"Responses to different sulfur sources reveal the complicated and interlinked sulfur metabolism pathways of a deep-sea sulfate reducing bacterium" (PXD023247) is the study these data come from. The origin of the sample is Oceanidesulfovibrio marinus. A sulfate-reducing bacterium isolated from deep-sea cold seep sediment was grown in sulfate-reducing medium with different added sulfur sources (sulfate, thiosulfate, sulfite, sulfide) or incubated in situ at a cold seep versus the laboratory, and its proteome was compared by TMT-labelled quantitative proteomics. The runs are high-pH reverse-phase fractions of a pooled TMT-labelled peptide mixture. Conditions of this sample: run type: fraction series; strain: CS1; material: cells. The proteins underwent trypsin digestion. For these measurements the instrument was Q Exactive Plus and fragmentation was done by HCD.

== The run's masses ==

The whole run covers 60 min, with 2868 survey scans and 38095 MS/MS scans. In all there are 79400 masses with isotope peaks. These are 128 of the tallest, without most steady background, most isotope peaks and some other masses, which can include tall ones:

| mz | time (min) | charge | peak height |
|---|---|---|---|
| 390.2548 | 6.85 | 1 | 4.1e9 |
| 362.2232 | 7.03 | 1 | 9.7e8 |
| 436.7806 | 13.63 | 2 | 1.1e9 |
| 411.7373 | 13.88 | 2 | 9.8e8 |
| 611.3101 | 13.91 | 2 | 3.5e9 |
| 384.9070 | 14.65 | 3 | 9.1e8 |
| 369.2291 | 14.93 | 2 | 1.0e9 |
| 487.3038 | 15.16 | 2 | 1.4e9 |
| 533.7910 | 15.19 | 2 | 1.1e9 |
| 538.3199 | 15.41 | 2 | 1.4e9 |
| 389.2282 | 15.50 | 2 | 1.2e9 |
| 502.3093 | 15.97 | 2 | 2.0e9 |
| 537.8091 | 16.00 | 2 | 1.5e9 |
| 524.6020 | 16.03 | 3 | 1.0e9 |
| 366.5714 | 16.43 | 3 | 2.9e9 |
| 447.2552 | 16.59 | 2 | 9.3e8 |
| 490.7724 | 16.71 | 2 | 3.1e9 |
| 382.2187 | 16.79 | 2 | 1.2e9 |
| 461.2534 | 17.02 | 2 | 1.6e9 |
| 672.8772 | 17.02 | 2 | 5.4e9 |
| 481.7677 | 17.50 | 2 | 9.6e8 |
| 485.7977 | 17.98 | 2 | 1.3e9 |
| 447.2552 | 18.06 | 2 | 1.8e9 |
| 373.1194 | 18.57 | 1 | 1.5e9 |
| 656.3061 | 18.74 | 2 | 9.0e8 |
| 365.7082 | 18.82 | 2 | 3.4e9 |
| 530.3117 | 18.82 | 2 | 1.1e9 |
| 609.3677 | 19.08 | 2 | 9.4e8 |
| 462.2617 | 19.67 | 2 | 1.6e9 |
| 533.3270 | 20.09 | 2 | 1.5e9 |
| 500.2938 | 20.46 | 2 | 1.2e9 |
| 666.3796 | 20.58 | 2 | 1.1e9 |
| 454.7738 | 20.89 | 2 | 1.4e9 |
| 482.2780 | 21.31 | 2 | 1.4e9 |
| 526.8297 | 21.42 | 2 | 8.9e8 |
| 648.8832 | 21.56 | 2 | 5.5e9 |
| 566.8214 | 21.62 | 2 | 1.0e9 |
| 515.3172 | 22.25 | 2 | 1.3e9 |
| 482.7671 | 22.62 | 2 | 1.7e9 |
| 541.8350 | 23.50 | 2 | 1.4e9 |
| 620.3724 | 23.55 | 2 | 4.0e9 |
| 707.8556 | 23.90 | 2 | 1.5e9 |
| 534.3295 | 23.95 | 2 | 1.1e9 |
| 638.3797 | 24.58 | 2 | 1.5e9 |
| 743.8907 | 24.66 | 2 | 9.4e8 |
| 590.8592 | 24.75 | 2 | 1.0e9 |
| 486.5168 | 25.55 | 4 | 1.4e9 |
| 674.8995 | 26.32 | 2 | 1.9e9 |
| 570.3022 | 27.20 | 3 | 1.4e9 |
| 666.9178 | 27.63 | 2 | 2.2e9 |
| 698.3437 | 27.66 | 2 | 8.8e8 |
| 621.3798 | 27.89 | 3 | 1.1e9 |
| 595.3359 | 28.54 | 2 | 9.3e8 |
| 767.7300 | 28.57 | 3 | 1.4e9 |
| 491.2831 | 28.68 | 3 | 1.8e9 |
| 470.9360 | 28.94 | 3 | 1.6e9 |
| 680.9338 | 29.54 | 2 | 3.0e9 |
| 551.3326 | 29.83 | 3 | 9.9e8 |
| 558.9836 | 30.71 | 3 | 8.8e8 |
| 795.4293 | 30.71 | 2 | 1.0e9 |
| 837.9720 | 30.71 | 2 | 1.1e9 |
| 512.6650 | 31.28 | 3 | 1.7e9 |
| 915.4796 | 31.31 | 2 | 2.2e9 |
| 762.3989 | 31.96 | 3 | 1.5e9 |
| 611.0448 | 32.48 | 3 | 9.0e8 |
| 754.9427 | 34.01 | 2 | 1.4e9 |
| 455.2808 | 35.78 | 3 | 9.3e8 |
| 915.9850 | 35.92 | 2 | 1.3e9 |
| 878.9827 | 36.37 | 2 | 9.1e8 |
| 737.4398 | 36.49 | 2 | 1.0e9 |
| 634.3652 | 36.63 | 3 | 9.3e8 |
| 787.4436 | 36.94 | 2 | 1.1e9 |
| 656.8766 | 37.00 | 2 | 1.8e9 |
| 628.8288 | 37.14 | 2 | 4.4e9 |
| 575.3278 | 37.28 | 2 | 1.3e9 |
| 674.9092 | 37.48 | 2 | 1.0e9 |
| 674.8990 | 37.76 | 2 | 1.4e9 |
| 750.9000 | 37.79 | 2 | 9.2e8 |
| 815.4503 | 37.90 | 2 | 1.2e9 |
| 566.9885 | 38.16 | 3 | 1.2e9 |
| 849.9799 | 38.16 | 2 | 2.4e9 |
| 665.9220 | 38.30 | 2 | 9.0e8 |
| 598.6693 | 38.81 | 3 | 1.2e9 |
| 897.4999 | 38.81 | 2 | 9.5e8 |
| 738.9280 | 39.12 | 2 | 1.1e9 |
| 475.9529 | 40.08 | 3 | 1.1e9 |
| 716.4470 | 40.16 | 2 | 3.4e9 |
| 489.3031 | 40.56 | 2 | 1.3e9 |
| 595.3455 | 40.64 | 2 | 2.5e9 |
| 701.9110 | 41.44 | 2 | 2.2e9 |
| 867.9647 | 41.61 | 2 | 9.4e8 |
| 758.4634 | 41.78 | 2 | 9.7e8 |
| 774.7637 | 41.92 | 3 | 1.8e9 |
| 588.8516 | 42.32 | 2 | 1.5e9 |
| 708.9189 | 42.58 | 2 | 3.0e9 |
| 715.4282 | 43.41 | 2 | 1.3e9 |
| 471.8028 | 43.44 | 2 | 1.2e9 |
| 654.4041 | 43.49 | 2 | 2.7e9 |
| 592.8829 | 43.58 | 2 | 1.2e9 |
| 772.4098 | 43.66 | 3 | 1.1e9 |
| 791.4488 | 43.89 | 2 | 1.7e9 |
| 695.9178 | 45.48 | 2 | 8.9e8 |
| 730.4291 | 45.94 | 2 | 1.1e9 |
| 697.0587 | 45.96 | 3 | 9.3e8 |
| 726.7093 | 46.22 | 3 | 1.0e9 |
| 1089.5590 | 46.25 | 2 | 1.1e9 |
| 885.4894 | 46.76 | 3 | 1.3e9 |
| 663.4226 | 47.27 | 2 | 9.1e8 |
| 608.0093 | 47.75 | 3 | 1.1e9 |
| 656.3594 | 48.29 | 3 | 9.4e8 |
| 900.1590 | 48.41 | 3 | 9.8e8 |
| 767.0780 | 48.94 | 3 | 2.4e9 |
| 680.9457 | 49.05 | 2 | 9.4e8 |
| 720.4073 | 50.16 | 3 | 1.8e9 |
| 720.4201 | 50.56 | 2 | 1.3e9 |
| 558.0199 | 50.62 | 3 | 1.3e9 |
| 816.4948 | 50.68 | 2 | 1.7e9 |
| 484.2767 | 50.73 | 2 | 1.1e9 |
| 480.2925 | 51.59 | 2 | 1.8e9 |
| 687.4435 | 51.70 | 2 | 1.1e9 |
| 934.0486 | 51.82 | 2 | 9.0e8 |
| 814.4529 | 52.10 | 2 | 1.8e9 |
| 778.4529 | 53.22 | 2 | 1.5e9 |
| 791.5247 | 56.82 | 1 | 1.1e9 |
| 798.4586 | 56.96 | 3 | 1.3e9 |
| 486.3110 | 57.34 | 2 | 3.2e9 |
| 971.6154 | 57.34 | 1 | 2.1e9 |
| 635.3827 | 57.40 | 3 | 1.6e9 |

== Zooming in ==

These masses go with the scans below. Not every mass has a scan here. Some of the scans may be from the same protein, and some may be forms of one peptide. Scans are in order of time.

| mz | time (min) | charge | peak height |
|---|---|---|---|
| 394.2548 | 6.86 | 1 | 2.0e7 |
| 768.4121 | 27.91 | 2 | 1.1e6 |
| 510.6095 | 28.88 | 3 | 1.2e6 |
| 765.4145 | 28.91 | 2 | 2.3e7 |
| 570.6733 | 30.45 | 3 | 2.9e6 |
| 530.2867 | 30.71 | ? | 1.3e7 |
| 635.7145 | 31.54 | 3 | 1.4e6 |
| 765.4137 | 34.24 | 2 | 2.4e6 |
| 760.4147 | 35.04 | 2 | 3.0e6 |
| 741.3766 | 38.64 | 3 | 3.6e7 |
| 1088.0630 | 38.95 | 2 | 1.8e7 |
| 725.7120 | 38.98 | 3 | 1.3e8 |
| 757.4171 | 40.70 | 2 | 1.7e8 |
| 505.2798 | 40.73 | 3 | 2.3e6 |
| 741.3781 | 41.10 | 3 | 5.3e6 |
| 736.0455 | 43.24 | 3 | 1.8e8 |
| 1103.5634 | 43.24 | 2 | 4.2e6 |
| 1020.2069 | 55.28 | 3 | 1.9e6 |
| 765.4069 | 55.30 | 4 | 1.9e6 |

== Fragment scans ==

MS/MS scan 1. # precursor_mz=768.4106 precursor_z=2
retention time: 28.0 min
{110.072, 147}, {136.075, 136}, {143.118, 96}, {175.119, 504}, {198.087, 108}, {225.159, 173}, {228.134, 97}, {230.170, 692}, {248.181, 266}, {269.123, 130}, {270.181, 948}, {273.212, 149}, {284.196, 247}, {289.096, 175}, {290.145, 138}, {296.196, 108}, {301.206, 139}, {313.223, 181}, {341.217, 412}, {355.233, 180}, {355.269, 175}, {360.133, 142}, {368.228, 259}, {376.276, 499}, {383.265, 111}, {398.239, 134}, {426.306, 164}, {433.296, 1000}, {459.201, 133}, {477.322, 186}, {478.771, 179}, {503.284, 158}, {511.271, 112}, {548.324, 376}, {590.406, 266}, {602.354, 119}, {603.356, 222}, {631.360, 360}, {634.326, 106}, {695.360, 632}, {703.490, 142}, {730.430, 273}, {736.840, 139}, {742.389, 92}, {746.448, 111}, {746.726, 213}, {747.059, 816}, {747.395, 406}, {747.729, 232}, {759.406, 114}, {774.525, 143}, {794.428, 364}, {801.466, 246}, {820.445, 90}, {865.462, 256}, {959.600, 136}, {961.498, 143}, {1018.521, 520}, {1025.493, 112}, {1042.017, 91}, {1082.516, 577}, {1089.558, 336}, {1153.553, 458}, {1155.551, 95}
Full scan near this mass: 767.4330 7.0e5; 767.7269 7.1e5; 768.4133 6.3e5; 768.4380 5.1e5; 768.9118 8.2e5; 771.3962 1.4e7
Peak labels:
  376.276 y1 +K(+229.16)
  433.296 y2 +G
  548.324 y3 +D
  695.360 y4 +M(+15.99)
  794.428 y5 +V
  865.462 y6 +A
  1025.493 y7 +C(+57.02)
  1082.516 y8 +G
  1153.553 y9 +A
  270.181 b3 +VGI
  383.265 b4 +I
  742.389 b8
  631.360 y4-CH4SO
  730.430 y5-CH4SO
  801.466 y6-CH4SO
  961.498 y7-CH4SO
  1018.521 y8-CH4SO
  1089.558 y9-CH4SO
  355.269 a4
  759.406 p-H2O(2+)
  284.196 int(GII)
  289.096 int(AGC(+57.02))
  355.233 int(GIIA)
  360.133 int(AGC(+57.02)A)
  230.170 tag ion
Best candidate: VGIIAGC(+57.02)AVM(+15.99)DGK(+229.16) - very strong, 99%
Protein: Translation initiation factor IF-2 (infB, A0A6P1ZGM7)

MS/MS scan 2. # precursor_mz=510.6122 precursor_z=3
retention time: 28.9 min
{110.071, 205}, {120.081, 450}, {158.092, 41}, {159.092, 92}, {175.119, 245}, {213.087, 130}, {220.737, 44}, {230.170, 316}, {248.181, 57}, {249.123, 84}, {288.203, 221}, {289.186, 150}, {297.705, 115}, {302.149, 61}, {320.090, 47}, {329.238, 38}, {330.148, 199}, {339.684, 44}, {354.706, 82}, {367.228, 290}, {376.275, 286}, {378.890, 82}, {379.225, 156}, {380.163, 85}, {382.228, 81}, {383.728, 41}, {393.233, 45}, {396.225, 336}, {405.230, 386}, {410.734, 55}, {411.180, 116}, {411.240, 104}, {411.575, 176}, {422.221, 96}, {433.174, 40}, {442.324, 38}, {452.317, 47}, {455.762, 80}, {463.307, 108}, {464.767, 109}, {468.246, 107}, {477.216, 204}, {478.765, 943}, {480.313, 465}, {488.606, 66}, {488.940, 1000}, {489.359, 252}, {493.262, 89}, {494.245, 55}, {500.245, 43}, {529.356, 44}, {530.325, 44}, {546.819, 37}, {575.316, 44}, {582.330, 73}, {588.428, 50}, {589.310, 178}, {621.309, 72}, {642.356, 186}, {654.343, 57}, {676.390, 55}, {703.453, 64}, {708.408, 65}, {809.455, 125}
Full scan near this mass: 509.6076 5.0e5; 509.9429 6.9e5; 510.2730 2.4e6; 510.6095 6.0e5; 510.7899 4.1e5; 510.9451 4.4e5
Peak labels:
  175.119 y1 +R
  642.356 y6
  329.238 b1 +(+229.16)-V
  442.324 b2 +I
  529.356 b3 +S
  676.390 b4 +M(+15.99)
  158.092 y1-NH3
  230.170 tag ion
Best candidate: (+229.16)-VISM(+15.99)PDPAEVAR - strong, 90%
Protein: Translation initiation factor IF-2 (infB, A0A6P1ZGM7)

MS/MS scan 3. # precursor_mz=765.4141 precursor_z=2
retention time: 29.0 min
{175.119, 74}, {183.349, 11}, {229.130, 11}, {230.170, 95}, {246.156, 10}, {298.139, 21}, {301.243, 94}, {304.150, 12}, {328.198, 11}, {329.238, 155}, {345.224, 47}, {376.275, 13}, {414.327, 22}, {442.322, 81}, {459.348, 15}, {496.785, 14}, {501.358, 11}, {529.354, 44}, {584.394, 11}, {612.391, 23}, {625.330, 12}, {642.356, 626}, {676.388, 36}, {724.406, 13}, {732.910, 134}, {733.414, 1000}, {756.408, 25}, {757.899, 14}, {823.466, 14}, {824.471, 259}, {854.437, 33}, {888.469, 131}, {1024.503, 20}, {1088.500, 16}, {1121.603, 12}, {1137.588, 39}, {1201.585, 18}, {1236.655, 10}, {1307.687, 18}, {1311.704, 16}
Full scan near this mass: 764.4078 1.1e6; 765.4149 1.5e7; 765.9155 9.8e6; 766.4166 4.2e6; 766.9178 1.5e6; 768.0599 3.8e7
The same neutral mass as scan 2, at another charge and at about the same time. Shared peaks include scan 2's b1, b2, b3, b4, y1 and y6.
Peak labels:
  175.119 y1 +R
  246.156 y2 +A
  345.224 y3 +V
  642.356 y6 +PAE
  854.437 y8 +PD
  1088.500 y10 +SM(+15.99)
  1201.585 y11 +I
  329.238 b1 +(+229.16)-V
  442.322 b2 +I
  529.354 b3 +S
  676.388 b4 +M(+15.99)
  888.469 b6 +PD
  229.130 y2-NH3
  328.198 y3-NH3
  625.330 y6-NH3
  1024.503 y10-CH4SO
  1137.588 y11-CH4SO
  612.391 b4-CH4SO
  824.471 b6-CH4SO
  1121.603 b9-CH4SO
  301.243 a1
  414.327 a2
  501.358 a3
  733.414 p-CH4SO(2+)
  756.408 p-H2O(2+)
  298.139 int(PAE)
  230.170 tag ion
Best candidate: (+229.16)-VISM(+15.99)PDPAEVAR - very strong, 99%
Protein: Translation initiation factor IF-2 (infB, A0A6P1ZGM7)

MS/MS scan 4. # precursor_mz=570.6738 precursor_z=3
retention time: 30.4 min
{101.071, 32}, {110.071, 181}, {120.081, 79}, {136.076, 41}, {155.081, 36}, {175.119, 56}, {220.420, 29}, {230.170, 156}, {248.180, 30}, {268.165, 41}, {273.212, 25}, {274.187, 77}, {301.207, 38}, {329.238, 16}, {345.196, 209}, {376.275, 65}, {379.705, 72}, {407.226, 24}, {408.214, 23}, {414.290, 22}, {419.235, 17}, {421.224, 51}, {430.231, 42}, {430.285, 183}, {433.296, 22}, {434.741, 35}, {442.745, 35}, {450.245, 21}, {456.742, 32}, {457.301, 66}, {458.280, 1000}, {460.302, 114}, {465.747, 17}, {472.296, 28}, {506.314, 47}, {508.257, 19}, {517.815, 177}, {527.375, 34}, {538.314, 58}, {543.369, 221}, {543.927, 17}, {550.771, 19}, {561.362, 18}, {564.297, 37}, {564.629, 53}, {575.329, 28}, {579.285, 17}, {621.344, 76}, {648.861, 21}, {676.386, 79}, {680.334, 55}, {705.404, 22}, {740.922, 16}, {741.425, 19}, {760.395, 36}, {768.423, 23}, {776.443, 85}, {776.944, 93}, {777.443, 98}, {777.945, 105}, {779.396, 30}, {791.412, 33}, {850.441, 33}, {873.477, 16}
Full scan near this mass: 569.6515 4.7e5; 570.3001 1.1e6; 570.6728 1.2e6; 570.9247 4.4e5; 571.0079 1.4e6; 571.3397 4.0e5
Peak labels:
  376.275 y1 +K(+229.16)
  460.302 y4(2+) +K(+229.16)GE
  517.815 y5(2+) +D
  575.329 y6(2+) +N(+0.98)
  648.861 y7(2+) +F
  705.404 y8(2+) +L
  301.207 b1 +(+229.16)-A
  414.290 b2 +L
  561.362 b3 +F
  676.386 b4 +N(+0.98)
  791.412 b5 +D
  273.212 a1
  120.081 imm(F)
  230.170 tag ion
Best candidate: (+229.16)-ALFN(+0.98)DK(+229.16)GEK(+229.16) - very strong, 99%
Protein: Translation initiation factor IF-2 (infB, A0A6P1ZGM7)

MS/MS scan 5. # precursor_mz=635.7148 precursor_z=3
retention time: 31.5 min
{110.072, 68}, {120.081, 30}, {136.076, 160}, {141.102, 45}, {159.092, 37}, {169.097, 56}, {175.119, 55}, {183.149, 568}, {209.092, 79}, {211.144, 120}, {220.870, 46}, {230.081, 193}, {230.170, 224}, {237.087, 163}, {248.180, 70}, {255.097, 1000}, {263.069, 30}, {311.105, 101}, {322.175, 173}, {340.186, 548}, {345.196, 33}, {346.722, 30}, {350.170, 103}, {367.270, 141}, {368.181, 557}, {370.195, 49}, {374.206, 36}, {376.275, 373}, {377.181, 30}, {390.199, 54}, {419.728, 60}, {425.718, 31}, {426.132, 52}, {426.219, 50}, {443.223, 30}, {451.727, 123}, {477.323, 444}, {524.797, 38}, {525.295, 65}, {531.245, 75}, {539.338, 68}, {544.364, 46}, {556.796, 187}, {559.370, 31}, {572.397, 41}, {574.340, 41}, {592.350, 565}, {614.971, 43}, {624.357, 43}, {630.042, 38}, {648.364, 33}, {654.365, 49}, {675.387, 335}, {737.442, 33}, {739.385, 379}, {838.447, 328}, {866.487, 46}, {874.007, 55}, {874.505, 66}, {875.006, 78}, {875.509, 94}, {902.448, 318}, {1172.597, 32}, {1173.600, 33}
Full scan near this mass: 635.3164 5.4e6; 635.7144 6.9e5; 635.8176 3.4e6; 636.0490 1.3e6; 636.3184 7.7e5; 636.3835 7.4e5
Peak labels: no ion series assigned
Best candidate: no confident match

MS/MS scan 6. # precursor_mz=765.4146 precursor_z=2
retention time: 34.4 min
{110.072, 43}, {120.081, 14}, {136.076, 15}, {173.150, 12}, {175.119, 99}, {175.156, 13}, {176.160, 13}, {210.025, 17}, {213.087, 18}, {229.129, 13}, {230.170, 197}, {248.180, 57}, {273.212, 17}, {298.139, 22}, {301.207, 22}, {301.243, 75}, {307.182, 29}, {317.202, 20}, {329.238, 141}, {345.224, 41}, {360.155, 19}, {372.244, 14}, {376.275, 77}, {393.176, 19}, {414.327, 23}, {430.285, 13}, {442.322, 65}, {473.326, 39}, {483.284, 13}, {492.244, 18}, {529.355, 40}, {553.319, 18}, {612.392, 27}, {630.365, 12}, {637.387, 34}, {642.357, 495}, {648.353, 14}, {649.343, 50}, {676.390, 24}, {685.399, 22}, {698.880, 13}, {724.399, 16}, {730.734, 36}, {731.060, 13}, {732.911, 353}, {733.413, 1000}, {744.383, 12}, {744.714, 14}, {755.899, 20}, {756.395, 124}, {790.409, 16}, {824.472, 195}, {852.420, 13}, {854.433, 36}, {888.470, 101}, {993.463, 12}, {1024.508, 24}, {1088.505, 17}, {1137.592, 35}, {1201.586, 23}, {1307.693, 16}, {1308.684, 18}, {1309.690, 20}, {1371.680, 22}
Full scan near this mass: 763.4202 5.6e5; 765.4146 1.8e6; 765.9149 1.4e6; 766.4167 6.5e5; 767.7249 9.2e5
Same neutral mass as scan 2, in a different charge state, but 5 min later. The peaks in common include that scan's b1, b2, b3, b4, y1 and y6.
Peak labels:
  175.119 y1 +R
  345.224 y3 +VA
  642.357 y6 +PAE
  854.433 y8 +PD
  1088.505 y10 +SM(+15.99)
  1201.586 y11 +I
  329.238 b1 +(+229.16)-V
  442.322 b2 +I
  529.355 b3 +S
  676.390 b4 +M(+15.99)
  888.470 b6 +PD
  229.129 y2-NH3
  1024.508 y10-CH4SO
  1137.592 y11-CH4SO
  612.392 b4-CH4SO
  824.472 b6-CH4SO
  301.243 a1
  414.327 a2
  733.413 p-CH4SO(2+)
  298.139 int(PAE)
  230.170 tag ion
Best candidate: (+229.16)-VISM(+15.99)PDPAEVAR - very strong, 99%
Protein: Translation initiation factor IF-2 (infB, A0A6P1ZGM7)

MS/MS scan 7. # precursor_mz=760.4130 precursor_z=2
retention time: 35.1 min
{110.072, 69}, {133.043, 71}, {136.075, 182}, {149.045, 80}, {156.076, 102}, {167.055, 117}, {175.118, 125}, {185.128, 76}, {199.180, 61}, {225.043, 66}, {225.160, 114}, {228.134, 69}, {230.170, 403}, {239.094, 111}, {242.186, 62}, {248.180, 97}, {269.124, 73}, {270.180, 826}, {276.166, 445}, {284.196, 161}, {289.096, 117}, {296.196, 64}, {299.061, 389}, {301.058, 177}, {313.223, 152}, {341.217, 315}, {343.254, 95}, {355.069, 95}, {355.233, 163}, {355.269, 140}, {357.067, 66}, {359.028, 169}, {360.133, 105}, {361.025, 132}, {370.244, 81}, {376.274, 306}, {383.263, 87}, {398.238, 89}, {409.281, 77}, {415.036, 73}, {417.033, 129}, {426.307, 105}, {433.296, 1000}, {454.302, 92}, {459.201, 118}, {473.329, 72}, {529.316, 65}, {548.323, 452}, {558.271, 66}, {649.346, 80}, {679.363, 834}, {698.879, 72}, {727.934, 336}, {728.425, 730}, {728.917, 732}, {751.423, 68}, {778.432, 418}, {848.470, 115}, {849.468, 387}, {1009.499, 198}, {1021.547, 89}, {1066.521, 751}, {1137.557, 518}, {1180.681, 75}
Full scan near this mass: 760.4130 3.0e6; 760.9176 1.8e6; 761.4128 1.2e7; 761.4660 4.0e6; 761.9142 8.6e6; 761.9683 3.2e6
Against scan 1, the neutral mass is about 16.00 Da lighter. The peaks in common include that scan's b3, b4, y1, y2 and y3. Shifted by that mass: that scan's y4 to 679.363, y5 to 778.432, y6 to 849.468, y7 to 1009.499, y8 to 1066.521.
Peak labels:
  376.274 y1 +K(+229.16)
  433.296 y2 +G
  548.323 y3 +D
  679.363 y4 +M
  778.432 y5 +V
  849.468 y6 +A
  1009.499 y7 +C(+57.02)
  1066.521 y8 +G
  1137.557 y9 +A
  270.180 b3 +VGI
  383.263 b4 +I
  454.302 b5 +A
  242.186 a3
  355.269 a4
  426.307 a5
  185.128 int(IA)
  284.196 int(GII)
  289.096 int(AGC(+57.02))
  355.233 int(GIIA)
  360.133 int(AGC(+57.02)A)
  133.043 imm(C(cam))
  230.170 tag ion
Best candidate: VGIIAGC(+57.02)AVMDGK(+229.16) - very strong, 99%
Protein: Translation initiation factor IF-2 (infB, A0A6P1ZGM7)

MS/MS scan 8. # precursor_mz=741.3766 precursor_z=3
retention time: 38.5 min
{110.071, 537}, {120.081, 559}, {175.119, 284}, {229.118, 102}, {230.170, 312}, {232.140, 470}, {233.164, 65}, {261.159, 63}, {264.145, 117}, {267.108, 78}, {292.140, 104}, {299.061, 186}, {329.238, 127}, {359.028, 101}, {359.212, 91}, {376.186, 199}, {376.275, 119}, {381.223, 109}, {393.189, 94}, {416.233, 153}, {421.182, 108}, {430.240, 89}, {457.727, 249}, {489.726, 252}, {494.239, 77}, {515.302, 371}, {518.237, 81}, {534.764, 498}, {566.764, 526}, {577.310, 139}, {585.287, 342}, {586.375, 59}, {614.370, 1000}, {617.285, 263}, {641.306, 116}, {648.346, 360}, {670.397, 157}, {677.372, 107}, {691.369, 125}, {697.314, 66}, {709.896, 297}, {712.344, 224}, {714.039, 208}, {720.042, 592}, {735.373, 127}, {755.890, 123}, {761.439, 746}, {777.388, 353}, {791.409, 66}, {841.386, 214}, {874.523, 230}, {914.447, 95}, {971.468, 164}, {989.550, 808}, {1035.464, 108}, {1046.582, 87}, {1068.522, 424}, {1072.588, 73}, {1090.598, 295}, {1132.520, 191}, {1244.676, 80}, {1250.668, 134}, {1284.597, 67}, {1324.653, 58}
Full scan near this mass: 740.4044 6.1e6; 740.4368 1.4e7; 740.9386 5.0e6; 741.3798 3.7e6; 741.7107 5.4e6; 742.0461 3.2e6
Peak labels:
  175.119 y1 +R
  393.189 y3 +AM(+15.99)
  494.239 y4 +T
  641.306 y5 +F
  712.344 y6 +A
  841.386 y7 +E
  489.726 y8(2+) +H
  1035.464 y9 +G
  518.237 y9(2+)
  1132.520 y10 +P
  566.764 y10(2+)
  617.285 y11(2+) +T
  416.233 b2 +(+229.16)-GE
  515.302 b3 +V
  614.370 b4 +V
  761.439 b5 +F
  874.523 b6 +L
  989.550 b7 +D
  1090.598 b8 +T
  1244.676 b10 +PG
  691.369 b11(2+) +H
  755.890 b12(2+) +E
  791.409 b13(2+) +A
  430.240 y4-CH4SO
  577.310 y5-CH4SO
  648.346 y6-CH4SO
  777.388 y7-CH4SO
  914.447 y8-CH4SO
  457.727 y8-CH4SO(2+)
  971.468 y9-CH4SO
  1068.522 y10-CH4SO
  534.764 y10-CH4SO(2+)
  585.287 y11-CH4SO(2+)
  1284.597 y12-CH4SO
  1072.588 b8-H2O
  586.375 a4
  720.042 p-CH4SO(3+)
  735.373 p-H2O(3+)
  229.118 int(EV)
  233.164 int(FL-CO)
  261.159 int(FL)
  267.108 int(HE)
  292.140 int(PGH)
  376.186 int(FLD)
  421.182 int(PGHE)
  110.071 imm(H)
  120.081 imm(F)
  230.170 tag ion
Best candidate: (+229.16)-GEVVFLDTPGHEAFTAM(+15.99)R - very strong, 99%
Protein: Translation initiation factor IF-2 (infB, A0A6P1ZGM7)

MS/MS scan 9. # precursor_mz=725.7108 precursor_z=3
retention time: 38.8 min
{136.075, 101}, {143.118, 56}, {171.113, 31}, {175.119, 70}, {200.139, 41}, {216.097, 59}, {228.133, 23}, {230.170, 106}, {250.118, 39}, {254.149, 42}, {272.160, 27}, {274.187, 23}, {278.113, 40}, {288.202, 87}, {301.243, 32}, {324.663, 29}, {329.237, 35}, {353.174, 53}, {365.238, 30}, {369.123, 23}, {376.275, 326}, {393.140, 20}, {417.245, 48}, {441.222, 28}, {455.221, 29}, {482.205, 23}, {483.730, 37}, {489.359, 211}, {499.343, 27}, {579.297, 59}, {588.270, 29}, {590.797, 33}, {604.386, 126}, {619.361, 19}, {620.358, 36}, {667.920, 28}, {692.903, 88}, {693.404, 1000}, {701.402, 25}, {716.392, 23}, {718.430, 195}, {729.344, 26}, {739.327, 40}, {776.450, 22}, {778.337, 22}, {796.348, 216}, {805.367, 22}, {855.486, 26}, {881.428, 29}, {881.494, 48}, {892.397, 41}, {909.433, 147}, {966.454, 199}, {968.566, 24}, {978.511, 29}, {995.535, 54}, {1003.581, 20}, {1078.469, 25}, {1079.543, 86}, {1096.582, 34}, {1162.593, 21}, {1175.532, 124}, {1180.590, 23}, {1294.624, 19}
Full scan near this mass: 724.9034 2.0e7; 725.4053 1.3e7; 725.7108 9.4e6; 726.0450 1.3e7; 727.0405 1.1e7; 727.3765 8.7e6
Peak labels:
  376.275 y1 +K(+229.16)
  489.359 y2 +I
  604.386 y3 +D
  718.430 y4 +N
  881.494 y5 +Y
  995.535 y6 +N
  1096.582 y7 +T
  579.297 b3 +(+229.16)-GYE
  739.327 b4 +C(+57.02)
  796.348 b5 +G
  909.433 b6 +I
  966.454 b7 +G
  1079.543 b8 +L
  1180.590 b9 +T
  1294.624 b10 +N
  701.402 y4-NH3
  978.511 y6-NH3
  778.337 b5-H2O
  143.118 int(GI-CO)
  171.113 int(GI)
  216.097 int(TN)
  228.133 int(GIG)
  250.118 int(NY-CO)
  254.149 int(GLT-H2O)
  272.160 int(GLT)
  278.113 int(NY)
  393.140 int(YND)
  136.075 imm(Y)
  230.170 tag ion
Best candidate: (+229.16)-GYEC(+57.02)GIGLTNYNDIK(+229.16) - very strong, 99%
Protein: Translation initiation factor IF-2 (infB, A0A6P1ZGM7)
Further peaks fit a co-eluting peptide: (+229.16)-NIYVGNLPWSASEDEVR, charge 3, m/z 726.71; its peaks: y1 175.119, y2 274.187, b3 620.358, b5 776.450, y7 805.367, y8 892.397, b7 1003.581, y10 1175.532

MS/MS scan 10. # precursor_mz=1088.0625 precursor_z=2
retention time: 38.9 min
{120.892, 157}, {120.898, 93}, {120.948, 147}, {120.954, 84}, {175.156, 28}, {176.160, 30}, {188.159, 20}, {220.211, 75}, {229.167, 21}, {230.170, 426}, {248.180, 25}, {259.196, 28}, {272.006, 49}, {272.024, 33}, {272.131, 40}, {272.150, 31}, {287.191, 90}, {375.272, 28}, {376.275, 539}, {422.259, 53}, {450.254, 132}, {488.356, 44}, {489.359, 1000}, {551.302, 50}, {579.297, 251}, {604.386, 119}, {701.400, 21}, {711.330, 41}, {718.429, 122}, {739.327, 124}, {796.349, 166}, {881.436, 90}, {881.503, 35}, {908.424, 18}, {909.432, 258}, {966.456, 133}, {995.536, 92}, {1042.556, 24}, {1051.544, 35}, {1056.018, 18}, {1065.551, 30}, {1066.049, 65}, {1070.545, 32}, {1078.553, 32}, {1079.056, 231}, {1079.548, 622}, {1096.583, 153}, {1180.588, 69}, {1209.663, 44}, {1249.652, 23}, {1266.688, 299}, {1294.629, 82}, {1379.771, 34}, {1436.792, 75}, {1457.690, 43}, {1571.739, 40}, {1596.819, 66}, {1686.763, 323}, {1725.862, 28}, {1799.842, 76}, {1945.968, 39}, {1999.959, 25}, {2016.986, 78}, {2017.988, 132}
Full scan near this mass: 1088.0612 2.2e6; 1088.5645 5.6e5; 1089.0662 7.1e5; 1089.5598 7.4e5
The same neutral mass as scan 9, at another charge and at about the same time. The peaks in common include scan 9's b9, b10, y1, y2, y3, y4, y6 and y7.
Peak labels:
  376.275 y1 +K(+229.16)
  489.359 y2 +I
  604.386 y3 +D
  718.429 y4 +N
  995.536 y6 +NY
  1096.583 y7 +T
  1209.663 y8 +L
  1266.688 y9 +G
  1379.771 y10 +I
  1436.792 y11 +G
  1596.819 y12 +C(+57.02)
  1725.862 y13 +E
  287.191 b1 +(+229.16)-G
  450.254 b2 +Y
  579.297 b3 +E
  739.327 b4 +C(+57.02)
  796.349 b5 +G
  909.432 b6 +I
  966.456 b7 +G
  1180.588 b9 +LT
  1294.629 b10 +N
  1457.690 b11 +Y
  1571.739 b12 +N
  1686.763 b13 +D
  1799.842 b14 +I
  701.400 y4-NH3
  1249.652 y9-NH3
  259.196 a1
  422.259 a2
  551.302 a3
  711.330 a4
  881.436 a6
  1079.056 p-H2O(2+)
  230.170 tag ion
Best candidate: (+229.16)-GYEC(+57.02)GIGLTNYNDIK(+229.16) - very strong, 99%
Protein: Translation initiation factor IF-2 (infB, A0A6P1ZGM7)

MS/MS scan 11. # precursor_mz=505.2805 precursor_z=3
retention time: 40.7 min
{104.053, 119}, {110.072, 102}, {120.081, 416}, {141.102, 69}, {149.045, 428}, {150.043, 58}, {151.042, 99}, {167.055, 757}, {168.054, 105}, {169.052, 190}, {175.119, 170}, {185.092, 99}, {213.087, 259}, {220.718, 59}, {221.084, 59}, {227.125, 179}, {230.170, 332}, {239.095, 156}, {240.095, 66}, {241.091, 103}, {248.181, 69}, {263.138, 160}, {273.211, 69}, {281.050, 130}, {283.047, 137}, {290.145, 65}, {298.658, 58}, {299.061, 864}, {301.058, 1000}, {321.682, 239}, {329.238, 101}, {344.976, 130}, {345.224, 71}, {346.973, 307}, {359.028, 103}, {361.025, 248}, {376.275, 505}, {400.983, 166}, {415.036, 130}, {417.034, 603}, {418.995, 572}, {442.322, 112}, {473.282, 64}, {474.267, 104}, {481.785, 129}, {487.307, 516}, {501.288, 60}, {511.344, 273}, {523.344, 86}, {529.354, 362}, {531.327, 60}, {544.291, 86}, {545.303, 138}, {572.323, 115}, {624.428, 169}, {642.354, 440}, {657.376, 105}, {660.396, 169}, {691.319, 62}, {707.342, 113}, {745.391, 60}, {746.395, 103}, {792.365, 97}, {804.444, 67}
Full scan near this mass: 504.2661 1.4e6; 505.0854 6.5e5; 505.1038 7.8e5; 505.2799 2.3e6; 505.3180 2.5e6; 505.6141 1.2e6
Relative to scan 3, this peptide measures about 15.99 Da lighter. Recurring here: scan 3's b1, b2, b3, y1, y3 and y6. Shifted by that mass: that scan's b4 to 660.396.
Peak labels:
  175.119 y1 +R
  345.224 y3 +VA
  474.267 y4 +E
  545.303 y5 +A
  642.354 y6 +P
  321.682 y6(2+)
  329.238 b1 +(+229.16)-V
  442.322 b2 +I
  529.354 b3 +S
  660.396 b4 +M
  511.344 b3-H2O
  104.053 imm(M)
  230.170 tag ion
Best candidate: (+229.16)-VISMPDPAEVAR - very strong, 99%
Protein: Translation initiation factor IF-2 (infB, A0A6P1ZGM7)

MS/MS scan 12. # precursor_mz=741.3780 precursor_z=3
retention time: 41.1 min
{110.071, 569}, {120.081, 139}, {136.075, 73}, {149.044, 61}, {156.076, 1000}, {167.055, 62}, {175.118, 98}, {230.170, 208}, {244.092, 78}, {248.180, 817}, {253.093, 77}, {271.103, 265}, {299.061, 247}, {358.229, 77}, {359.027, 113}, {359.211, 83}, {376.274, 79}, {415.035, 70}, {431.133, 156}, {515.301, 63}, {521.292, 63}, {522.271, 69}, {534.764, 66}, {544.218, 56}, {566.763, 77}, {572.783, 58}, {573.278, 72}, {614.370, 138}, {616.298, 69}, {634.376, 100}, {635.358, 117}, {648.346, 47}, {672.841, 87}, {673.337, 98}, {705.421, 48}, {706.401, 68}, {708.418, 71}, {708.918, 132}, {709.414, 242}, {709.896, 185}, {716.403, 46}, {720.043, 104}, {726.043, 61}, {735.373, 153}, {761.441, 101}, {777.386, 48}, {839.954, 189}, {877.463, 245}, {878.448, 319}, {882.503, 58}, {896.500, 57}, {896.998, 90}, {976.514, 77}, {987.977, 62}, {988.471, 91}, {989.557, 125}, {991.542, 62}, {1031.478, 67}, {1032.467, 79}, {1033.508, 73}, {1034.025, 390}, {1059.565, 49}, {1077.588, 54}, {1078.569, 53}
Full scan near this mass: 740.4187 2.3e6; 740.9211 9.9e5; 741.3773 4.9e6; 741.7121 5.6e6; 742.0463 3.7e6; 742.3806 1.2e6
Same precursor as scan 8, but 3 min later. Shared peaks include that scan's b3, b4, b5, b7, y1 and y10(2+).
Peak labels:
  175.118 y1 +R
  566.763 y10(2+)
  515.301 b3 +(+229.16)-GEV
  614.370 b4 +V
  761.441 b5 +F
  989.557 b7 +LD
  648.346 y6-CH4SO
  777.386 y7-CH4SO
  534.764 y10-CH4SO(2+)
  720.043 p-CH4SO(3+)
  735.373 p-H2O(3+)
  110.071 imm(H)
  120.081 imm(F)
  230.170 tag ion
Best candidate: (+229.16)-GEVVFLDTPGHEAFTAM(+15.99)R - strong, 90%
Protein: Translation initiation factor IF-2 (infB, A0A6P1ZGM7)

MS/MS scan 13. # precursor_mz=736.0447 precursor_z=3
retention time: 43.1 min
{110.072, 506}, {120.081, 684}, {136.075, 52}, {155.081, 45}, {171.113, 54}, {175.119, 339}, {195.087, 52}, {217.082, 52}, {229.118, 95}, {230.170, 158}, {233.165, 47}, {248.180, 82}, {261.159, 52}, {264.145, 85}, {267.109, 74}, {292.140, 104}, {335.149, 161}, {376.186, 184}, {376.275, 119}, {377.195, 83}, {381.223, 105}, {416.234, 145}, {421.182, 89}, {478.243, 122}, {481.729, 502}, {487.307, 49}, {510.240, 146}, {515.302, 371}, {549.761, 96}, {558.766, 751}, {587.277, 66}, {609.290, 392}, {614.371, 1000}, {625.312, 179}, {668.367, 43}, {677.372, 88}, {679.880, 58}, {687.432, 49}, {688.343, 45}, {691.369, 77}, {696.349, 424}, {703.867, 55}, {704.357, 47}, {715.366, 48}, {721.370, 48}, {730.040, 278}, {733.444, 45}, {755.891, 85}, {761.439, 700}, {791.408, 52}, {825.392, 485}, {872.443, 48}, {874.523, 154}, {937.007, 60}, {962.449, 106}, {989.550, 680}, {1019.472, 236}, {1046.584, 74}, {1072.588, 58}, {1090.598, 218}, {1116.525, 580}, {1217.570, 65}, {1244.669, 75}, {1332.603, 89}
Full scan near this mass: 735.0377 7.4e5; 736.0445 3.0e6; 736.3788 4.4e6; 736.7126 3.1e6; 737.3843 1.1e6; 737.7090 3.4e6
Compared with scan 8, this peptide measures about 16.00 Da lighter. Shared peaks include that scan's b6, b7, b8, b10, b11(2+), b12(2+), b13(2+) and y1. Shifted by that mass: that scan's y3 to 377.195, y4 to 478.243, y5 to 625.312, y6 to 696.349, y7 to 825.392.
Peak labels:
  175.119 y1 +R
  377.195 y3 +AM
  478.243 y4 +T
  625.312 y5 +F
  696.349 y6 +A
  825.392 y7 +E
  962.449 y8 +H
  481.729 y8(2+)
  1019.472 y9 +G
  510.240 y9(2+)
  1116.525 y10 +P
  558.766 y10(2+)
  1217.570 y11 +T
  609.290 y11(2+)
  1332.603 y12 +D
  416.234 b2 +(+229.16)-GE
  515.302 b3 +V
  614.371 b4 +V
  761.439 b5 +F
  874.523 b6 +L
  989.550 b7 +D
  1090.598 b8 +T
  1244.669 b10 +PG
  691.369 b11(2+) +H
  755.891 b12(2+) +E
  791.408 b13(2+) +A
  549.761 y10-H2O(2+)
  1072.588 b8-H2O
  487.307 a3
  733.444 a5
  730.040 p-H2O(3+)
  155.081 int(PG)
  195.087 int(GH)
  217.082 int(DT)
  229.118 int(EV)
  233.165 int(FL-CO)
  261.159 int(FL)
  267.109 int(HE)
  292.140 int(PGH)
  376.186 int(FLD)
  421.182 int(PGHE)
  110.072 imm(H)
  120.081 imm(F)
  230.170 tag ion
Best candidate: (+229.16)-GEVVFLDTPGHEAFTAMR - very strong, 99%
Protein: Translation initiation factor IF-2 (infB, A0A6P1ZGM7)

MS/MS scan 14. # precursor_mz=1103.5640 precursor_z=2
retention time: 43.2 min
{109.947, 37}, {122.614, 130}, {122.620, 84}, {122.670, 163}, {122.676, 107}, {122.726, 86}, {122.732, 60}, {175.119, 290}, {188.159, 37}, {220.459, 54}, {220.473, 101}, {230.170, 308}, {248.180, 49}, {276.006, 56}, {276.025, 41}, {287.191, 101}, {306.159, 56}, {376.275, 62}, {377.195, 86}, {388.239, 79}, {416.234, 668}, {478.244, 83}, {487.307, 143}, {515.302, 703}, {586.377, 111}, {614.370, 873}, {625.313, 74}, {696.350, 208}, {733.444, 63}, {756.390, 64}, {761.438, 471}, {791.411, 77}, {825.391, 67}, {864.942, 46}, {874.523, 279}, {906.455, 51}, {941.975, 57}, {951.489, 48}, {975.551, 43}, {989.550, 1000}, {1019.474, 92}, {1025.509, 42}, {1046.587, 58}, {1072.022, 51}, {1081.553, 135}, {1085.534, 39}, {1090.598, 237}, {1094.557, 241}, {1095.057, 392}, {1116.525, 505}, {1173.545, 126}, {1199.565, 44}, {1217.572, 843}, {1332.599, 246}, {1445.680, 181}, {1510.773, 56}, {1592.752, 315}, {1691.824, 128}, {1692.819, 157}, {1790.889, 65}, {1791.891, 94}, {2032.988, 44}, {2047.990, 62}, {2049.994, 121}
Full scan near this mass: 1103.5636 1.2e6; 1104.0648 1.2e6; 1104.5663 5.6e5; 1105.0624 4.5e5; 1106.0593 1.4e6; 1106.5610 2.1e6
The same neutral mass as scan 13, at another charge and at about the same time. The peaks in common include that scan's y4, y5, y6, y7, y9, y10, y11 and y12.
Peak labels:
  175.119 y1 +R
  306.159 y2 +M
  377.195 y3 +A
  478.244 y4 +T
  625.313 y5 +F
  696.350 y6 +A
  825.391 y7 +E
  1019.474 y9 +GH
  1116.525 y10 +P
  1217.572 y11 +T
  1332.599 y12 +D
  1445.680 y13 +L
  1592.752 y14 +F
  1691.824 y15 +V
  1790.889 y16 +V
  287.191 b1 +(+229.16)-G
  416.234 b2 +E
  515.302 b3 +V
  614.370 b4 +V
  761.438 b5 +F
  874.523 b6 +L
  989.550 b7 +D
  1090.598 b8 +T
  1510.773 b12
  791.411 b13(2+) +A
  864.942 b14(2+) +F
  1199.565 y11-H2O
  906.455 b15-H2O(2+)
  941.975 b16-H2O(2+)
  388.239 a2
  487.307 a3
  586.377 a4
  733.444 a5
  1094.557 p-H2O(2+)
  1095.057 p-NH3(2+)
  230.170 tag ion
  1692.819 y15 iso1
  1791.891 y16 iso1
Best candidate: (+229.16)-GEVVFLDTPGHEAFTAMR - very strong, 99%
Protein: Translation initiation factor IF-2 (infB, A0A6P1ZGM7)

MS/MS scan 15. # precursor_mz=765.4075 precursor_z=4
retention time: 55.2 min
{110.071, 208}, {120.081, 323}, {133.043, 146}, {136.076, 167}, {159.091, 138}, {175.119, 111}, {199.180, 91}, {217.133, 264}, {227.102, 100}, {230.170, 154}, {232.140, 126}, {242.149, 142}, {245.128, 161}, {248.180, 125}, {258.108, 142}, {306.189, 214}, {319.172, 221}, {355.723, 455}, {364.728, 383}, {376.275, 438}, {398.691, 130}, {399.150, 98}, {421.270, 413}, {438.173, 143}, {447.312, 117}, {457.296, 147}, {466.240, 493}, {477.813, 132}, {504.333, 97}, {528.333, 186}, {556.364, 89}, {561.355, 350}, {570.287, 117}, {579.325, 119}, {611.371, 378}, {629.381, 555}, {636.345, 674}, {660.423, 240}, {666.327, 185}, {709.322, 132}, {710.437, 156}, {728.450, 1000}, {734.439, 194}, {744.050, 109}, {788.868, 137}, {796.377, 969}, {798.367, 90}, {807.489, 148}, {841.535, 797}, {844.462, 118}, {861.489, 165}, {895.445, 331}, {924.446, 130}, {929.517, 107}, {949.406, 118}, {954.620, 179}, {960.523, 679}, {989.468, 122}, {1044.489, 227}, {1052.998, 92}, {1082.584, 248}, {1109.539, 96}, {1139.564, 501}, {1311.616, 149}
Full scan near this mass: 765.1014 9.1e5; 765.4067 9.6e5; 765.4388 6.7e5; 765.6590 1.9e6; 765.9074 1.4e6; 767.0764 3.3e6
Peak labels:
  175.119 y1 +R
  232.140 y2 +G
  319.172 y3 +S
  466.240 y4 +F
  579.325 y5 +L
  636.345 y6 +G
  796.377 y7 +C(+57.02)
  398.691 y7(2+)
  895.445 y8 +V
  1139.564 y10 +PF
  570.287 y10(2+)
  1311.616 y12 +GD
  788.868 y14(2+) +HQ
  924.446 y17(2+) +GTL
  1052.998 y19(2+) +QE
  1109.539 y20(2+) +I
  457.296 b3 +(+229.16)-GAV
  528.333 b4 +A
  629.381 b5 +T
  728.450 b6 +V
  841.535 b7 +L
  954.620 b8 +I
  960.523 b17(2+)
  1082.584 b19(2+) +PF
  1044.489 y19-NH3(2+)
  611.371 b5-H2O
  710.437 b6-H2O
  217.133 int(PF-CO)
  242.149 int(IQ)
  245.128 int(PF)
  258.108 int(QE)
  438.173 int(HQGD)
  110.071 imm(H)
  120.081 imm(F)
  133.043 imm(C(cam))
  230.170 tag ion
Best candidate: (+229.16)-GAVATVLIQEGTLHQGDPFVC(+57.02)GLFSGR - very strong, 99%
Protein: Translation initiation factor IF-2 (infB, A0A6P1ZGM7)

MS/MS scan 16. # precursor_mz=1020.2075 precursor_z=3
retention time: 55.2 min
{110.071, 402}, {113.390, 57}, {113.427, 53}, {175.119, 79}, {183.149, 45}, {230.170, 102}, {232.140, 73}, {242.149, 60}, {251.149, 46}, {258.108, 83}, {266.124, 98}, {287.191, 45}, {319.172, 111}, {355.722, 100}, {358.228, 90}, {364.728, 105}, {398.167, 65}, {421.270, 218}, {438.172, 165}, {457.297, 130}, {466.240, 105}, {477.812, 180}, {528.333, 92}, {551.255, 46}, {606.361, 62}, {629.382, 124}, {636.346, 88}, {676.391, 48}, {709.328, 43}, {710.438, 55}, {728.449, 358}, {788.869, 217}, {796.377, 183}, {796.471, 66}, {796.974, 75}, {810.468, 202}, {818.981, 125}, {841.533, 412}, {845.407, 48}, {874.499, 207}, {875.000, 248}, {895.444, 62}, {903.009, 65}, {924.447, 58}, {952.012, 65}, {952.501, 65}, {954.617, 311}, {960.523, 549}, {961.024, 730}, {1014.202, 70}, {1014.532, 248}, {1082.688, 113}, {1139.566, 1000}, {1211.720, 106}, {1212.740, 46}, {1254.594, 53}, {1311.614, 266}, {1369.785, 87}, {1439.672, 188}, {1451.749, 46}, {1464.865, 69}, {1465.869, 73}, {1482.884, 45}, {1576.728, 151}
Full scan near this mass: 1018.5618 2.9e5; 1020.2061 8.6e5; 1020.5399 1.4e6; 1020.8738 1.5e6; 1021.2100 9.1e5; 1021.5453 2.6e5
The same neutral mass as scan 15, at another charge and at about the same time. The peaks in common include scan 15's y4, y6, y7, y8, y10, y12, y14(2+) and y17(2+).
Peak labels:
  175.119 y1 +R
  232.140 y2 +G
  319.172 y3 +S
  466.240 y4 +F
  636.346 y6 +GL
  796.377 y7 +C(+57.02)
  895.444 y8 +V
  1139.566 y10 +PF
  1254.594 y11 +D
  1311.614 y12 +G
  1439.672 y13 +Q
  1576.728 y14 +H
  788.869 y14(2+)
  845.407 y15(2+) +L
  924.447 y17(2+) +GT
  287.191 b1 +(+229.16)-G
  358.228 b2 +A
  457.297 b3 +V
  528.333 b4 +A
  629.382 b5 +T
  728.449 b6 +V
  841.533 b7 +L
  954.617 b8 +I
  1211.720 b10 +QE
  1369.785 b12 +GT
  1482.884 b13 +L
  810.468 b14(2+) +H
  874.499 b15(2+) +Q
  903.009 b16(2+) +G
  960.523 b17(2+) +D
  710.438 b6-H2O
  1464.865 b13-H2O
  952.012 b17-NH3(2+)
  1014.202 p-H2O(3+)
  1014.532 p-NH3(3+)
  242.149 int(IQ)
  251.149 int(LH)
  258.108 int(QE)
  266.124 int(HQ)
  398.167 int(QGDP)
  438.172 int(HQGD)
  110.071 imm(H)
  230.170 tag ion
  875.000 b15(2+) iso1
  961.024 b17(2+) iso1
  1465.869 b13-H2O iso1
Best candidate: (+229.16)-GAVATVLIQEGTLHQGDPFVC(+57.02)GLFSGR - very strong, 99%
Protein: Translation initiation factor IF-2 (infB, A0A6P1ZGM7)

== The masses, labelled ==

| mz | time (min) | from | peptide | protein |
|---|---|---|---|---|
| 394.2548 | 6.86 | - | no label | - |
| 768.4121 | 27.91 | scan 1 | VGIIAGC(+57.02)AVM(+15.99)DGK(+229.16) | infB |
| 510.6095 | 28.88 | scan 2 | (+229.16)-VISM(+15.99)PDPAEVAR | infB |
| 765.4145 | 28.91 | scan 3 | (+229.16)-VISM(+15.99)PDPAEVAR | infB |
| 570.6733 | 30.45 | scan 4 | (+229.16)-ALFN(+0.98)DK(+229.16)GEK(+229.16) | infB |
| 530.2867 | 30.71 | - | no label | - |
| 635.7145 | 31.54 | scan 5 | no label | - |
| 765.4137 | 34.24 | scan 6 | (+229.16)-VISM(+15.99)PDPAEVAR | infB |
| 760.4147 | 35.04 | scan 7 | VGIIAGC(+57.02)AVMDGK(+229.16) | infB |
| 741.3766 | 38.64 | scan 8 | (+229.16)-GEVVFLDTPGHEAFTAM(+15.99)R | infB |
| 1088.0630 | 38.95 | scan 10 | (+229.16)-GYEC(+57.02)GIGLTNYNDIK(+229.16) | infB |
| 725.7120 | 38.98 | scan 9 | (+229.16)-GYEC(+57.02)GIGLTNYNDIK(+229.16) | infB |
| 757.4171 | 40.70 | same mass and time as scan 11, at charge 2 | (+229.16)-VISMPDPAEVAR | infB |
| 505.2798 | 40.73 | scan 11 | (+229.16)-VISMPDPAEVAR | infB |
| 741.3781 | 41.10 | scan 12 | (+229.16)-GEVVFLDTPGHEAFTAM(+15.99)R | infB |
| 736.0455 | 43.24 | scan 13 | (+229.16)-GEVVFLDTPGHEAFTAMR | infB |
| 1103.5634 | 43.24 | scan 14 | (+229.16)-GEVVFLDTPGHEAFTAMR | infB |
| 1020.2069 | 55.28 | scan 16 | (+229.16)-GAVATVLIQEGTLHQGDPFVC(+57.02)GLFSGR | infB |
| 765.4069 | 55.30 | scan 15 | (+229.16)-GAVATVLIQEGTLHQGDPFVC(+57.02)GLFSGR | infB |

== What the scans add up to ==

- Scans 1, 2, 3, 4, 6, 7, 8, 9, 10, 11, 12, 13, 14, 15 and 16: 6 peptides of Translation initiation factor IF-2 (infB, A0A6P1ZGM7). These scans cover residues 266-277, 524-541, 665-691, 694-702, 895-907 and 944-958 of its 976 residues.